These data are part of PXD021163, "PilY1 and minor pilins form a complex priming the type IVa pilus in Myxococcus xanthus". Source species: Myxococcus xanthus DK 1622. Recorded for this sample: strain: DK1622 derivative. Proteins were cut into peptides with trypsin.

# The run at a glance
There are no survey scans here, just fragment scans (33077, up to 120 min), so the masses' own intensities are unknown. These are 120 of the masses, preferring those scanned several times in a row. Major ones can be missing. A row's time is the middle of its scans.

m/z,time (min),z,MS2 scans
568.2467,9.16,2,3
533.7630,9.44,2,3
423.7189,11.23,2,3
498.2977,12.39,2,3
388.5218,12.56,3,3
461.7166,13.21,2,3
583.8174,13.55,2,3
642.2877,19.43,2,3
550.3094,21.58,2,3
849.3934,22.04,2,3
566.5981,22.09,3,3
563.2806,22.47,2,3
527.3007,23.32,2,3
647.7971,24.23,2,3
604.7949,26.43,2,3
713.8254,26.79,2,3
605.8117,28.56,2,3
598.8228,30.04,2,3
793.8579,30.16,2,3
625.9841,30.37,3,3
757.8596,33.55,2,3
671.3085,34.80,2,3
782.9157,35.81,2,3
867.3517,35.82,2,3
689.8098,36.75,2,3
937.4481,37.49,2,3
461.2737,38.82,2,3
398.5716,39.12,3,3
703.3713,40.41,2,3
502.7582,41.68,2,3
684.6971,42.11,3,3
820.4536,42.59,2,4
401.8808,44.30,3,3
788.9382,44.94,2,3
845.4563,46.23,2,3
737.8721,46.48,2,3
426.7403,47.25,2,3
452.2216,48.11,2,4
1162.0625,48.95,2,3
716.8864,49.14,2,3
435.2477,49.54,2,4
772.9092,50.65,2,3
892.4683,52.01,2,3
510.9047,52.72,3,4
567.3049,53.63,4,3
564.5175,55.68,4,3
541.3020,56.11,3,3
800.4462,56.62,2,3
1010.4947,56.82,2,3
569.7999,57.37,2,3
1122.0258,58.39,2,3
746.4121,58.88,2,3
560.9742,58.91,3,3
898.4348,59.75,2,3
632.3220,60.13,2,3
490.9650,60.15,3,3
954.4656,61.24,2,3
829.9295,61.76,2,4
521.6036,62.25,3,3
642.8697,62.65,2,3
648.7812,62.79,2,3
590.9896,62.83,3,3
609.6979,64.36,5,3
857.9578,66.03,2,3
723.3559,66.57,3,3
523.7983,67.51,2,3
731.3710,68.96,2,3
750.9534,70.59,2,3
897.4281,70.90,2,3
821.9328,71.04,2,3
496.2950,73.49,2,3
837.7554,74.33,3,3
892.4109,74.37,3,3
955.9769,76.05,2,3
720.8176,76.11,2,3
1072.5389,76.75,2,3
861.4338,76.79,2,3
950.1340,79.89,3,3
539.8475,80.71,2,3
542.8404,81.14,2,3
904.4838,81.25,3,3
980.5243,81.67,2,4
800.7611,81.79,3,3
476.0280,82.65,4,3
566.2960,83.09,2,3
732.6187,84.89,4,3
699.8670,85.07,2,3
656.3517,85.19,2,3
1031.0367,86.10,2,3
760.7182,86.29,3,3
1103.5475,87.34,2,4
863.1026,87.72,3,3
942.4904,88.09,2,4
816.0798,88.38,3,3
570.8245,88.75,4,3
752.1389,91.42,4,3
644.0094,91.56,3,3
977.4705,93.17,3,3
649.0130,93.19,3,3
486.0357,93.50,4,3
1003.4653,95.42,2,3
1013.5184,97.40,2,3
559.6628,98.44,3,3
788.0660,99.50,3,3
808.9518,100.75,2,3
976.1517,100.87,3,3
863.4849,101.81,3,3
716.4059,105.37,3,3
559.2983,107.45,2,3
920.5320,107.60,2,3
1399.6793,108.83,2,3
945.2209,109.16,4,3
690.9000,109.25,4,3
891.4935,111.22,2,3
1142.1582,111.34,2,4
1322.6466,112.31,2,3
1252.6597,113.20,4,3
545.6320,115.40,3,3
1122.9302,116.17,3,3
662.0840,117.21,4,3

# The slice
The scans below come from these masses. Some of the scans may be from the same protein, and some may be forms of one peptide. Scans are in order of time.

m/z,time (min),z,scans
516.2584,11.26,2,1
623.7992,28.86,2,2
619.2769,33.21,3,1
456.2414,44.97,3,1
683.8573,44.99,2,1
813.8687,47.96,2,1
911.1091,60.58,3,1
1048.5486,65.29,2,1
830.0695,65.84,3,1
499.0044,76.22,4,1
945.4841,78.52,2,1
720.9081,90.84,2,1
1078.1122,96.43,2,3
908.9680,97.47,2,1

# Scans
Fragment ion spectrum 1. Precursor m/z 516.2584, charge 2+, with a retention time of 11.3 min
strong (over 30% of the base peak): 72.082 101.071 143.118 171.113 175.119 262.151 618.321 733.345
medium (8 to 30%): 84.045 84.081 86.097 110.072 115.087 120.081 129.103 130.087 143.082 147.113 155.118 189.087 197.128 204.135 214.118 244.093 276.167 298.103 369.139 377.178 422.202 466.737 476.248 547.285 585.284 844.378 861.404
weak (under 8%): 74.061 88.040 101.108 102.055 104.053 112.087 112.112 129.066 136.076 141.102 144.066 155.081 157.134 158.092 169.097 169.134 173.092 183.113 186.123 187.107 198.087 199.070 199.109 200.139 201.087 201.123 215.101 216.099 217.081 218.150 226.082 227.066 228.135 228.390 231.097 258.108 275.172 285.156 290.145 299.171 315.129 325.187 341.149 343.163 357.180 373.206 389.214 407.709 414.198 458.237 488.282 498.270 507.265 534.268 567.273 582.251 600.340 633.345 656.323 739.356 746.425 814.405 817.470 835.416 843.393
Top candidate: AVQDAAVDSR
Probability: 0.99
Protein: FruC protein (MXAN_3113, Q1D7Q7)
Ion assignments:
a2	143.118
y2	262.151
immonium V	72.082
immonium Q	101.071
b2	171.113
y1	175.119
y6	618.321
y7	733.345
y8	861.404
immonium Q-NH3	84.045
y8-H2O++	422.202
y5	547.285
y4	476.248
y3	377.178
int QD	244.093
int AA	143.082
int AA-CO	115.087
y8-NH3	844.378
immonium D	88.040
immonium R-NH3	112.087
y1-NH3	158.092
b3	299.171
y8-H2O	843.393
int DAA	258.108
int QDA	315.129
int VQ	228.135
b4	414.198
int VD-CO	187.107
y4-H2O	458.237
int QD-CO	216.099
int VQD	343.163
int VQ-CO	200.139
int VD	215.101

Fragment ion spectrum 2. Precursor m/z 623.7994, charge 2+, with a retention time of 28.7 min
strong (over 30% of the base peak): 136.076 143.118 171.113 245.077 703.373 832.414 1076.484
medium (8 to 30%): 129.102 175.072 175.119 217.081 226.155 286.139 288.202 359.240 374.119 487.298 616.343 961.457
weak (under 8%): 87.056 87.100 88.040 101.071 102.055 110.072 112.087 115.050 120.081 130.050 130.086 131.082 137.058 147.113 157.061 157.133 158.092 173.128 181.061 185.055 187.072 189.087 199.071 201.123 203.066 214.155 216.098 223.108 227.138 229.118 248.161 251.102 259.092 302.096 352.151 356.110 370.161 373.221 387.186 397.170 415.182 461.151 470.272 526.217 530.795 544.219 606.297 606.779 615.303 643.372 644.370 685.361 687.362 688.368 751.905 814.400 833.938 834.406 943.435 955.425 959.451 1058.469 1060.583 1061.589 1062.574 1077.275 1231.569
Top candidate: GLDEESEQALR
Probability: 0.99
Protein: Tetratricopeptide repeat protein (MXAN_4870, Q1D2U5)
Ion assignments:
a2	143.118
y6	703.373
b2	171.113
y9	1076.484
y7	832.414
int DE	245.077
y1	175.119
b3	286.139
y8	961.457
y2	288.202
int ES	217.081
y5	616.343
y3	359.240
y4	487.298
int DEE	374.119
y7-H2O	814.400
immonium E	102.055
int LD	229.118
immonium D	88.040
int ES-H2O	199.071
y9-H2O	1058.469
b4	415.182
y4-NH3	470.272
int ES-CO	189.087
y1-NH3	158.092
immonium Q	101.071
a4	387.186
int DEE-H2O	356.110
b4-H2O	397.170
int LD-CO	201.123
int EE	259.092
y6-H2O	685.361
immonium R-NH3	112.087
b5-H2O	526.217
int DEES	461.151
b5	544.219

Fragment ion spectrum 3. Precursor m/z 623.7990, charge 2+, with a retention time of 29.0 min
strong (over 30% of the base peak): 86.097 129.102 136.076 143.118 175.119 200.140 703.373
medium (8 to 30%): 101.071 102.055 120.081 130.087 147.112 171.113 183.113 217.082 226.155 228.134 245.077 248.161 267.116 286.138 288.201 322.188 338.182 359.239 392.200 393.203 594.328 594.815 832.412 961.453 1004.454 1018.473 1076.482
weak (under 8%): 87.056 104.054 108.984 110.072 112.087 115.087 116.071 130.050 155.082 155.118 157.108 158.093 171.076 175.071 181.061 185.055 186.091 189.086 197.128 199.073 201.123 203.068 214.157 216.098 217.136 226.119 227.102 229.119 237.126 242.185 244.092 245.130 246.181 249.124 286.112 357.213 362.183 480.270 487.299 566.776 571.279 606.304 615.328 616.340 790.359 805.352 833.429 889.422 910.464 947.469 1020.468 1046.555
The same precursor as scan 2 and at about the same time. The peaks in common include that scan's y2, y3, y4, y5, y6, y7, y8 and y9.
Top candidate: GLDEESEQALR
Probability: 0.99
Protein: Tetratricopeptide repeat protein (MXAN_4870, Q1D2U5)
Ion assignments:
a2	143.118
immonium L/I	86.097
y1	175.119
y6	703.373
b2	171.113
y9	1076.482
b3	286.138
y7	832.412
y2	288.201
y3	359.239
y8	961.453
immonium E	102.055
immonium Q	101.071
y5	616.340
y4	487.299
y1-H2O	157.108
y1-NH3	158.093
immonium R-NH3	112.087

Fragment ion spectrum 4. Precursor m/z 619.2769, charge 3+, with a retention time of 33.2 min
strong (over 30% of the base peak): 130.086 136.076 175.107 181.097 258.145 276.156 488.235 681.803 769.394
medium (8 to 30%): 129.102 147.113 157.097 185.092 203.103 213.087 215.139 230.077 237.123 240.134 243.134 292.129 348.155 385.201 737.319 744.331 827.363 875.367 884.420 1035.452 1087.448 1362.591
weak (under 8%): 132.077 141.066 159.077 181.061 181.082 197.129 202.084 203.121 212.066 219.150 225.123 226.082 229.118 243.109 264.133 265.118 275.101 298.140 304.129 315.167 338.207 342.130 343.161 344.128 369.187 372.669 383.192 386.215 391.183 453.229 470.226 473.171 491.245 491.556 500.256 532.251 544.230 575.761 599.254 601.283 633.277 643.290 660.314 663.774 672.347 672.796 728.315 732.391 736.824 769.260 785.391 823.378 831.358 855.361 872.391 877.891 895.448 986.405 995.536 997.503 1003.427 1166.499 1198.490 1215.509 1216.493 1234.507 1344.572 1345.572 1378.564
Top candidate: TTYQPDRYPDMPDEK
Probability: 0.99
Protein: Tetratricopeptide repeat protein (MXAN_4870, Q1D2U5)
Ion assignments:
immonium Y	136.076
y11++	681.803
y1-NH3	130.086
y2	276.156
y2-H2O	258.145
a2	175.107
y4	488.235
int YQ	292.129
b2	203.103
int PDRYPD	744.331
y1-H2O	129.102
y13++	827.363
y1	147.113
y12-NH3++	737.319
b3-H2O	348.155
y11	1362.591
b2-H2O	185.092
int TY-CO	237.123
int PD	213.087
int PDE	342.130
b14++	855.361
y12-H2O++	736.824
y7	831.358
int PDRY	532.251
int PDR	369.187
y9++	575.761
y11-H2O++	672.796
int TY	265.118
y3	391.183
y4-H2O	470.226
int PDM	344.128
int MPDE	473.171
y14++	877.891
y11-NH3	1345.572
int YQ-CO	264.133
y10++	633.277

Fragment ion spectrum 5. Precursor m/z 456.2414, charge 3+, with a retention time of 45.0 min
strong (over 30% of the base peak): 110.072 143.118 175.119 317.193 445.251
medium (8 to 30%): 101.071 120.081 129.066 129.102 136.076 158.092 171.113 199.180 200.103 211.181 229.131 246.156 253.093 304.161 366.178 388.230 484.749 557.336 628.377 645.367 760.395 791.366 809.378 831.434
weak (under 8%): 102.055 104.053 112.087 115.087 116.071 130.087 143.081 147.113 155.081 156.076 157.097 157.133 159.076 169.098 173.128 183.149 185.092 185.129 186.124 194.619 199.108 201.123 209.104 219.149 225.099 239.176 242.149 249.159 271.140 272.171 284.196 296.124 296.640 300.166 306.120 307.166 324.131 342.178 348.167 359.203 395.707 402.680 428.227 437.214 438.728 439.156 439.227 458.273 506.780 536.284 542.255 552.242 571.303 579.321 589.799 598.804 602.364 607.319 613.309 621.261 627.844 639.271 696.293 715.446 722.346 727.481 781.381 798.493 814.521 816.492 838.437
Top candidate: GLLDHADSLGAAAR
Probability: 0.99
Protein: Pirin family protein (MXAN_2232, Q1DA70)
Ion assignments:
y5	445.251
a2	143.118
y1	175.119
y3	317.193
immonium H	110.072
b2	171.113
b8	809.378
y4	388.230
y9	831.434
y10++	484.749
int DH	253.093
int GA-CO	101.071
y8	760.395
b8-H2O	791.366
y2	246.156
b6++	304.161
int LDH	366.178
y7	645.367
int GA	129.066
y1-NH3	158.092
int GAA	200.103
y2-NH3	229.131
int SL-CO	173.128
int AA-CO	115.087
int DHA	324.131
int HA	209.104
b7	722.346
int AA	143.081
int SL	201.123
y3-NH3	300.166
y12++	598.804
a8	781.381
int LDHA	437.214
b3	284.196
b5	536.284
immonium R-NH3	112.087
b6	607.319
int DH-CO	225.099
int DHAD	439.156
int LGA	242.149
int GAAA	271.140
y4++	194.619
a6	579.321
y12-H2O++	589.799
y5-NH3	428.227

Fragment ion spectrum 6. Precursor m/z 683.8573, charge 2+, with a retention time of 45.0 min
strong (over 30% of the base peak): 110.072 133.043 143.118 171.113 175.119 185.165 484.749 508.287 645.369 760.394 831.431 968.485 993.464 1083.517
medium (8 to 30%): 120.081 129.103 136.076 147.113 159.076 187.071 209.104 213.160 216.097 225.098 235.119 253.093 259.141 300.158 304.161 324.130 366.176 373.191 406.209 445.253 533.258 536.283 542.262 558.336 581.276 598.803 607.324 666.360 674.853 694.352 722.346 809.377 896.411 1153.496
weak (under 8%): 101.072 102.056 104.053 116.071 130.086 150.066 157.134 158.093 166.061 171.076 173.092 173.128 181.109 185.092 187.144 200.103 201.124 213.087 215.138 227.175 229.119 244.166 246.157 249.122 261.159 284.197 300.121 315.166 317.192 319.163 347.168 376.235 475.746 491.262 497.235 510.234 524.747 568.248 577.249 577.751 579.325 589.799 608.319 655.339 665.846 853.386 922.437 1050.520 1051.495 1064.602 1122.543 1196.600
The same neutral mass as scan 5, in a different charge state and at about the same time. The peaks in common include that scan's y2, y3, y5, y7, y8, y9, y10++ and y12++.
Top candidate: GLLDHADSLGAAAR
Probability: 0.99
Protein: Pirin family protein (MXAN_2232, Q1DA70)
Ion assignments:
y9	831.431
y10++	484.749
immonium H	110.072
y8	760.394
y1	175.119
y7	645.369
a2	143.118
b2	171.113
y10	968.485
y11	1083.517
a5	508.287
y11++	542.262
b5	536.283
y5	445.253
y12++	598.803
prec-H2O++	674.853
int DH	253.093
int AD-CO	159.076
b6	607.324
int AD	187.071
int HA	209.104
int DHA	324.130
b8	809.377
int DH-CO	225.098
b7	722.346
y6	558.336
int LDH	366.176
y11-H2O++	533.258
int SL	201.124
y12	1196.600
int SL-CO	173.128
y3	317.192
y1-NH3	158.093
y2	246.157
y12-H2O++	589.799
a6	579.325
b11	1050.520
int LD	229.119
b3	284.197
int LL	227.175
int HA-CO	181.109
y10-H2O++	475.746
int GAA	200.103
Probable second peptide in the scan: LVC(cam)PSDIAYGDR, charge 2, m/z 683.33; its peaks: b2 213.160, y3 347.168, b3 373.191, y4 510.234, y6 694.352, y8 896.411, y9 993.464, y10 1153.496

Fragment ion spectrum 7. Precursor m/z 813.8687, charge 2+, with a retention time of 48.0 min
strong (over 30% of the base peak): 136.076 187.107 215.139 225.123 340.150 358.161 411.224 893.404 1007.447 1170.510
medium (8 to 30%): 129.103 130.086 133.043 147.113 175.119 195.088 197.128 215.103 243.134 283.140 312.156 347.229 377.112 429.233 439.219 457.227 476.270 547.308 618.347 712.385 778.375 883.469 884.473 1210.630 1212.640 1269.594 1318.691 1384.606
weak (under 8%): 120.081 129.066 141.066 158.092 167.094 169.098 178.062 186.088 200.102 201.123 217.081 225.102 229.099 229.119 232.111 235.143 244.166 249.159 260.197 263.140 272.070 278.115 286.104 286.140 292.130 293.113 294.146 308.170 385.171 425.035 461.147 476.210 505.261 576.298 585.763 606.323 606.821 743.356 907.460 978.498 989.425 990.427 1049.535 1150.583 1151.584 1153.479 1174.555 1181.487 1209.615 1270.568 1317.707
Top candidate: ELDVYNDC(cam)AAESLK
Probability: 0.99
Protein: Tetratricopeptide repeat protein (MXAN_4870, Q1D2U5)
Ion assignments:
y10	1170.510
b3-H2O	340.150
y9	1007.447
a2	215.139
b3	358.161
b2-H2O	225.123
y8	893.404
immonium Y	136.076
int DV-CO	187.107
y12	1384.606
y7	778.375
y1	147.113
b4-H2O	439.219
y5	547.308
y3	347.229
y4	476.270
y6	618.347
b2	243.134
y1-H2O	129.103
a4	429.233
b4	457.227
immonium C(cam)	133.043
int DV	215.103
y1-NH3	130.086
int LD	229.119
y9-NH3	990.427
y10-NH3	1153.479
y2	260.197
int VY	263.140
int SL	201.123
int YN	278.115
int NDC(cam)A	461.147
int ES	217.081
int VY-CO	235.143
y10++	585.763

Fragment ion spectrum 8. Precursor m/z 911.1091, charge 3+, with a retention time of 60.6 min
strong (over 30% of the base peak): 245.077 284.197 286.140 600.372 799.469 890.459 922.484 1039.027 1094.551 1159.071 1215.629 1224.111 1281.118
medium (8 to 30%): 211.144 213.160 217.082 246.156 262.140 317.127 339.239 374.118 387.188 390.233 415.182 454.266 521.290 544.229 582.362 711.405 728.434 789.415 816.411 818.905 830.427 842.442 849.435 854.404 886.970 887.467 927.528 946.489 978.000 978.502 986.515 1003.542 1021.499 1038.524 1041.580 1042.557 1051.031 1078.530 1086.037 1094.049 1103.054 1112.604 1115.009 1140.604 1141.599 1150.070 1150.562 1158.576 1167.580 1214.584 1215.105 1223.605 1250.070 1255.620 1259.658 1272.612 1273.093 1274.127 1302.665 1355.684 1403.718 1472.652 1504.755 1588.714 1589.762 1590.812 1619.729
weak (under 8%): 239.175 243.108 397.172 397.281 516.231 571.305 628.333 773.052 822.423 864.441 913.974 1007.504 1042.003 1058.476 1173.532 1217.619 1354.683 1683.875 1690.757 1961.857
Relative to scan 2, this peptide measures about 1484.72 Da heavier. The peaks in common include that scan's b3, b4 and b5.
Top candidate: GLDEESEQALRDEFANQAQPLKDK
Probability: 0.99
Protein: Tetratricopeptide repeat protein (MXAN_4870, Q1D2U5)
Ion assignments:
y5	600.372
y19++	1094.551
b3	286.140
y20++	1159.071
int DE	245.077
y21++ isotope	1224.111
y22++	1281.118
y7	799.469
y16++	922.484
y2	262.140
y20-NH3++	1150.562
y21++	1223.605
y19-NH3++	1086.037
y6-NH3	711.405
y9	1041.580
int PLK	339.239
y18++	1051.031
y3	390.233
int DEE	374.118
y17++	986.515
y10	1112.604
b4	415.182
y22-NH3++	1272.612
b13	1472.652
y17-NH3++ isotope	978.502
int ES	217.082
y20-H2O++	1150.070
y15++ isotope	887.467
y14++	830.427
y6	728.434
b20++	1115.009
a4	387.188
y17-NH3++	978.000
b5	544.229
y9++	521.290
y8	927.528
int PLKD	454.266
y22+++	854.404
b14	1619.729
y15++	886.970
int PL	211.144
y11	1259.658
y21-H2O++	1214.584
y5-H2O	582.362
int NQ	243.108
y16-NH3++	913.974
b15	1690.757
b4-H2O	397.172
a5	516.231
Probable second peptide in the scan: ALVLEQGQAHGATVVDHLTGEEVTVR, charge 3, m/z 910.48; its peaks: b3 284.197, b4 397.281, y7 789.415, y8 890.459, y9 1003.542, y10 1140.604

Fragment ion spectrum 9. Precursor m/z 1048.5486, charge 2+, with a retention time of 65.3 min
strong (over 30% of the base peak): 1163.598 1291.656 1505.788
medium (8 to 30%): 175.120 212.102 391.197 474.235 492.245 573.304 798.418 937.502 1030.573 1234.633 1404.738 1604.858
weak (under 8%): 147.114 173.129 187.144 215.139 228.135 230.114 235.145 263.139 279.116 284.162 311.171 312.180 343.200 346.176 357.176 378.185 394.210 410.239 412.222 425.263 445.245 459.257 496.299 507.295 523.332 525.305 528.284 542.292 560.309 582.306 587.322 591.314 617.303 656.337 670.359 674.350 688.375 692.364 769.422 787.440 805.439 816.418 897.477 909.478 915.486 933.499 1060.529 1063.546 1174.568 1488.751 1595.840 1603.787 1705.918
Top candidate: YVQTVTLGAPEPAIC(cam)ALHR
Probability: 0.99
Protein: Tetratricopeptide repeat protein (MXAN_4870, Q1D2U5)
Ion assignments:
y10	1163.598
y12	1291.656
y14	1505.788
y11	1234.633
y8	937.502
b4-H2O	474.235
y13	1404.738
b5-H2O	573.304
b3	391.197
b4	492.245
y1	175.120
b10	1030.573
int QT-H2O	212.102
y15	1604.858
y16	1705.918
y5	656.337
b6-H2O	674.350
int QT	230.114
y6	769.422
b2	263.139
a2	235.145
b5	591.314
y2	312.180
int VQ	228.135
b7-H2O	787.440
y10++	582.306
int TL-CO	187.144
y14-NH3	1488.751
b6	692.364
b7	805.439
b9	933.499
int TL	215.139
b9-H2O	915.486
int TLGA	343.200
y3	425.263
y4	496.299

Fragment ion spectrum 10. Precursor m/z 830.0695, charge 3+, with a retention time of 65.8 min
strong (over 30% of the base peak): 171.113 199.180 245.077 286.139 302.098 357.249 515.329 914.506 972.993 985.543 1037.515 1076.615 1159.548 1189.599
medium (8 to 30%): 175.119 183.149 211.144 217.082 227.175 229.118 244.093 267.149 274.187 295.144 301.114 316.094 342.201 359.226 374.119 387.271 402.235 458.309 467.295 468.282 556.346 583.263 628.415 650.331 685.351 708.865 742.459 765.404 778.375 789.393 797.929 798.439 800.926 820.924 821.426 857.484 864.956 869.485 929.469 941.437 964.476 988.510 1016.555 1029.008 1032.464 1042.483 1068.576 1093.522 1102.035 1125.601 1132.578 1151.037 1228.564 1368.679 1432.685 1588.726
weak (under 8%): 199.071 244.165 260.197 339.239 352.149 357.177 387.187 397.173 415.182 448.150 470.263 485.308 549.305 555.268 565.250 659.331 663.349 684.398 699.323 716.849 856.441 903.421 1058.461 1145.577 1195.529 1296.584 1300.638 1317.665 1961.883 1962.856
Against scan 8, the neutral mass is about 243.12 Da lighter. The peaks in common include scan 8's b3 and b4. Moved by the same mass: that scan's y5 to 357.249 (y3 here), y6 to 485.308 (y4 here), y7 to 556.346 (y5 here), y8 to 684.398 (y6 here), y10 to 869.485 (y8 here).
Top candidate: GLDEESEQALRDEFANQAQPLK
Probability: 0.99
Protein: Tetratricopeptide repeat protein (MXAN_4870, Q1D2U5)
Ion assignments:
y3	357.249
y17++	972.993
y20++	1159.548
b2	171.113
b3	286.139
y18++	1037.515
y7	798.439
y15++	864.956
y19++	1102.035
y14++	800.926
y8	869.485
y16++	929.469
y12++	708.865
y13++	765.404
y4-NH3	468.282
int DEE	374.119
y5	556.346
y18-NH3++	1029.008
y9	1016.555
y17-NH3++	964.476
y20-NH3++	1151.037
y19-NH3++	1093.522
y4-H2O	467.295
b4	415.182
y2	260.197
b4-H2O	397.173
a4	387.187
y15-NH3++	856.441
y3-H2O	339.239
y4	485.308
y6	684.398
Probable second peptide in the scan: LLDQGM(ox)AGDNIGALVR, charge 2, m/z 829.93; its peaks: y1 175.119, b2 227.175, y2 274.187, b3 342.201, y3 387.271, y4 458.309, b4 470.263, y5 515.329, y6 628.415, y7 742.459, y8 857.484, y9 914.506, y10 985.543, y11 1132.578, y12 1189.599, y13 1317.665, y14 1432.685

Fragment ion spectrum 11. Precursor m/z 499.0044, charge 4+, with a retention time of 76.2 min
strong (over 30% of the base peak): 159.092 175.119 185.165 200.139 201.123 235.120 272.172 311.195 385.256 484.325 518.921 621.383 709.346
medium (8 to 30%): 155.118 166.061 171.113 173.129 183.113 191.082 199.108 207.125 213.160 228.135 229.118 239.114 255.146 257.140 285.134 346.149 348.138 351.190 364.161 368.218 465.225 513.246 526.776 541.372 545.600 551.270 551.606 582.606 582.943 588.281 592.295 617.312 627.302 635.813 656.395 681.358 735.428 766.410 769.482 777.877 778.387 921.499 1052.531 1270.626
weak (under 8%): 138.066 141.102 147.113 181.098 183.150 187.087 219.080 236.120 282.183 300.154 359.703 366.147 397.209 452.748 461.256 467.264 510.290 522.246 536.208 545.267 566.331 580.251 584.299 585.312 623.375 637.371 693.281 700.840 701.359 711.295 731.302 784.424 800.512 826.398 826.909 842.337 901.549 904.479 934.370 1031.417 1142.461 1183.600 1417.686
Top candidate: LVEPHFSMMWNHVIPR
Probability: 0.99
Protein: Pirin family protein (MXAN_2232, Q1DA70)
Ion assignments:
a2	185.165
y4	484.325
int PH	235.120
y3	385.256
y2	272.172
immonium W	159.092
y11++	709.346
y5	621.383
int VE-CO	201.123
y12+++	518.921
y1	175.119
y5++	311.195
y6	735.428
y10++	635.813
y13+++ isotope	551.606
int HF	285.134
b2	213.160
y7	921.499
y13+++	551.270
int EPH-H2O	346.149
int HF-CO	257.140
y2-NH3	255.146
int PH-CO	207.125
int VE	229.118
y10	1270.626
y6++	368.218
y15+++	627.302
y8++	526.776
y9++	592.295
y12++	777.877
int EPH	364.161
int FSM-H2O	348.138
y11-NH3++	700.840
int PHFSMM	731.302
y11	1417.686
y7++	461.256
y6-NH3++	359.703
int SM	219.080
int FSM	366.147
y7-NH3	904.479
y13++	826.398
y7-NH3++	452.748

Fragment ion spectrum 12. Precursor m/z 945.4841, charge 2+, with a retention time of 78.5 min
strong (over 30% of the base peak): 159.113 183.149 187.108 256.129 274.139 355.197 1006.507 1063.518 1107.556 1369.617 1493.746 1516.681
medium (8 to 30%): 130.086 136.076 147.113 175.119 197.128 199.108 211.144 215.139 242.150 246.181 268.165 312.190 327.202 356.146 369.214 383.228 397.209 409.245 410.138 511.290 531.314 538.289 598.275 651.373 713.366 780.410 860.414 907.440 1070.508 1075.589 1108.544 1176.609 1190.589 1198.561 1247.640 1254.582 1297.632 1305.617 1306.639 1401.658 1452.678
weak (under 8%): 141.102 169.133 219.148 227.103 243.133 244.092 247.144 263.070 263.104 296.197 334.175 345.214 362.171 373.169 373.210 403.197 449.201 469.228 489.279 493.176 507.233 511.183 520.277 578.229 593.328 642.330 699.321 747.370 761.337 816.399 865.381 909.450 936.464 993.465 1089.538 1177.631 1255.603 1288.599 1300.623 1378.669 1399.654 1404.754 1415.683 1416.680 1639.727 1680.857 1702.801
Top candidate: PIGEPVVQYGPFVMNSR
Probability: 0.99
Protein: Pirin family protein (MXAN_2232, Q1DA70)
Ion assignments:
y13	1493.746
a2	183.149
y1	175.119
b3	268.165
y10	1198.561
b4	397.209
y8	907.440
immonium Y	136.076
b2	211.144
y11	1297.632
y9	1070.508
a4	369.214
y12-H2O	1378.669
y13++	747.370
y4	507.233
prec-H2O++	936.464
b6	593.328

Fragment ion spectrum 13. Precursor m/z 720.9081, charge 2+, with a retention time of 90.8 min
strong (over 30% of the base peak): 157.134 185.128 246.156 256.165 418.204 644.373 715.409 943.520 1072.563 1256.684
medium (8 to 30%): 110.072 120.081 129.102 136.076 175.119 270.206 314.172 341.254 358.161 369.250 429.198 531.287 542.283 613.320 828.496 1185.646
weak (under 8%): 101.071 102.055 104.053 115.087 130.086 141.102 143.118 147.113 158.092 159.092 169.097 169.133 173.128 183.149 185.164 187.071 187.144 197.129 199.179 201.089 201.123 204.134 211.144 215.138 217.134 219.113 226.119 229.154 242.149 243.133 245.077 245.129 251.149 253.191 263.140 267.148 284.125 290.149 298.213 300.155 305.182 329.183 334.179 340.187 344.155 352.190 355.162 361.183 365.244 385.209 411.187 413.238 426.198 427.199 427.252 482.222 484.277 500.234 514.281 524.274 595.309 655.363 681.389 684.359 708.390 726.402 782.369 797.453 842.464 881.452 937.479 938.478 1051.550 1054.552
Top candidate: AIAIEDLALLGDAR
Probability: 0.99
Protein: FruC protein (MXAN_3113, Q1D7Q7)
Ion assignments:
b2	185.128
a2	157.134
b3	256.165
y2	246.156
y10	1072.563
y7	715.409
y9	943.520
y6	644.373
y4	418.204
y12	1256.684
y5	531.287
y8	828.496
y11	1185.646
y1	175.119
b6	613.320
int AIED	429.198
a4	341.254
int IED	358.161
b4	369.250
int AIE	314.172
int IE	243.133
int DLA	300.155
int IE-CO	215.138
b7	726.402
y3	361.183
y10-H2O	1054.552
int IAI	298.213
b6-H2O	595.309
immonium E	102.055
int DLAL	413.238
y1-NH3	158.092
int ED	245.077
int DA	187.071
int IAIE	427.252
y3-NH3	344.155
b7-H2O	708.390

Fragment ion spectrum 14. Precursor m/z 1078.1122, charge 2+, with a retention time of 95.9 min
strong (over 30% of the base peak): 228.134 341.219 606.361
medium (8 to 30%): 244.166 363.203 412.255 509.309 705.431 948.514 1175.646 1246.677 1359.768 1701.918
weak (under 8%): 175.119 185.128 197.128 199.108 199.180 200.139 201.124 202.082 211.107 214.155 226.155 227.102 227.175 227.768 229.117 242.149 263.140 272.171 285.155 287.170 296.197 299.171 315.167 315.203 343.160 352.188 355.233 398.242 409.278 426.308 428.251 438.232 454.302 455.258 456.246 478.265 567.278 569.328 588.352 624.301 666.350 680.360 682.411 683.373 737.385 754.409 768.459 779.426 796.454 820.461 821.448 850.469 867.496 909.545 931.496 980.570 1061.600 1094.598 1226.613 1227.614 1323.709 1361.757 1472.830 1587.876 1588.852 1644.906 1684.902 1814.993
Top candidate: VQLIGGDLLANIQDVPPPAPK
Probability: 0.99
Protein: Tetratricopeptide repeat protein (MXAN_4870, Q1D2U5)
Ion assignments:
y6	606.361
b2	228.134
b3	341.219
y12	1246.677
y5	509.309
y17	1701.918
y7	705.431
y9	948.514
y11	1175.646
y13	1359.768
int PPPA	363.203
y2	244.166
y4	412.255
int IQDV	456.246
b2-NH3	211.107
int QDV	343.160
y10	1061.600
b7	683.373
y16	1644.906
b8	796.454
y18	1814.993
b4	454.302
int QLI	355.233
int LI-CO	199.180
y8	820.461
int QL	242.149
a4	426.308
a2	200.139
int LI	227.175
b9	909.545
b10	980.570
y17-NH3	1684.902
y15	1587.876
b8-NH3	779.426
a8	768.459
y2-H2O	226.155
int DL-CO	201.124
b7-NH3	666.350
y3	315.203
int QL-CO	214.155
y9-NH3	931.496
int DL	229.117
int LA	185.128
int LAN	299.171
int VP	197.128

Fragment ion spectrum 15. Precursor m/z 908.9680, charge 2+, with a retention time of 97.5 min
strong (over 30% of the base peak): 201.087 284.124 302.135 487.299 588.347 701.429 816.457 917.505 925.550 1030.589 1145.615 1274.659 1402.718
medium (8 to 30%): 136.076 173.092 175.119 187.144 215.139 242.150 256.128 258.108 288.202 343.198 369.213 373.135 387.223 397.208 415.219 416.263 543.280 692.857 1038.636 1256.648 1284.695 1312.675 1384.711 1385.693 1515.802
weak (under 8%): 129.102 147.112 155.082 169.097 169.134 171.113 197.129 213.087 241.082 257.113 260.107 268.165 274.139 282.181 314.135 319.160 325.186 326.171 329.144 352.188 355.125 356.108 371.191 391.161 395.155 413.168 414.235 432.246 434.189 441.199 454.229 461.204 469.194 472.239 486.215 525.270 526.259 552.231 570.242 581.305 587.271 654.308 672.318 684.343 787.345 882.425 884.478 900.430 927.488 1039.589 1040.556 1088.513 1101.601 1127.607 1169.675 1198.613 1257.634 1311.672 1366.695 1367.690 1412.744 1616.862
Top candidate: AETLQEDLTDLTAQLR
Probability: 0.99
Protein: Tetratricopeptide repeat protein (MXAN_4870, Q1D2U5)
Ion assignments:
y11	1274.659
y8	917.505
b3	302.135
y10	1145.615
y12	1402.718
b3-H2O	284.124
b2	201.087
y7	816.457
y9	1030.589
y6	701.429
y5	588.347
y4	487.299
y1	175.119
b4-H2O	397.208
y12-NH3	1385.693
int TL-CO	187.144
int QE	258.108
int TL	215.139
y2	288.202
a2	173.092
int LQ	242.150
y3	416.263
b4	415.219
y12-H2O++	692.857
int TLQ	343.198
y11-H2O	1256.648
y12-H2O	1384.711
int QED	373.135
y13	1515.802
a4	387.223
b5	543.280
b7	787.345
b5-H2O	525.270
y11-NH3	1257.634
int LQE	371.191
int LTAQ	414.235
b6	672.318
int ETLQ	472.239
b8	900.430
int TL-H2O	197.129
b6-H2O	654.308
y14	1616.862
int TLQ-H2O	325.186
b8-H2O	882.425
int QED-H2O	355.125
y10-H2O	1127.607
a3	274.139

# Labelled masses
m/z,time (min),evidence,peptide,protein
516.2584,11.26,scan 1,AVQDAAVDSR,FruC protein (Q1D7Q7)
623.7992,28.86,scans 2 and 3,GLDEESEQALR,Tetratricopeptide repeat protein (Q1D2U5)
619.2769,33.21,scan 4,TTYQPDRYPDMPDEK,Tetratricopeptide repeat protein (Q1D2U5)
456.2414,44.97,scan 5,GLLDHADSLGAAAR,Pirin family protein (Q1DA70)
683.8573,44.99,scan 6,GLLDHADSLGAAAR,Pirin family protein (Q1DA70)
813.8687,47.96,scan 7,ELDVYNDC(cam)AAESLK,Tetratricopeptide repeat protein (Q1D2U5)
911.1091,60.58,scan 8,GLDEESEQALRDEFANQAQPLKDK,Tetratricopeptide repeat protein (Q1D2U5)
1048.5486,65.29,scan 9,YVQTVTLGAPEPAIC(cam)ALHR,Tetratricopeptide repeat protein (Q1D2U5)
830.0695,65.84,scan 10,GLDEESEQALRDEFANQAQPLK,Tetratricopeptide repeat protein (Q1D2U5)
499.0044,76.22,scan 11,LVEPHFSMMWNHVIPR,Pirin family protein (Q1DA70)
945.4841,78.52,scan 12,PIGEPVVQYGPFVMNSR,Pirin family protein (Q1DA70)
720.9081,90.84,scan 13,AIAIEDLALLGDAR,FruC protein (Q1D7Q7)
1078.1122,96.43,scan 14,VQLIGGDLLANIQDVPPPAPK,Tetratricopeptide repeat protein (Q1D2U5)
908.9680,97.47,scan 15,AETLQEDLTDLTAQLR,Tetratricopeptide repeat protein (Q1D2U5)

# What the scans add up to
- Scans 1 and 13: 2 peptides of FruC protein (MXAN_3113, Q1D7Q7). These scans cover residues 31-44 and 112-121 of its 142 residues.
- Scans 2, 3, 4, 7, 8, 9, 10, 14 and 15: 8 peptides of Tetratricopeptide repeat protein (MXAN_4870, Q1D2U5). These scans cover residues 1027-1045, 1065-1088, 1102-1115, 1119-1133, 1140-1160 and 1169-1184 of its 1218 residues.
- Scans 5, 6, 11 and 12: 3 peptides of Pirin family protein (MXAN_2232, Q1DA70). These scans cover residues 90-103, 150-165 and 279-295 of its 341 residues.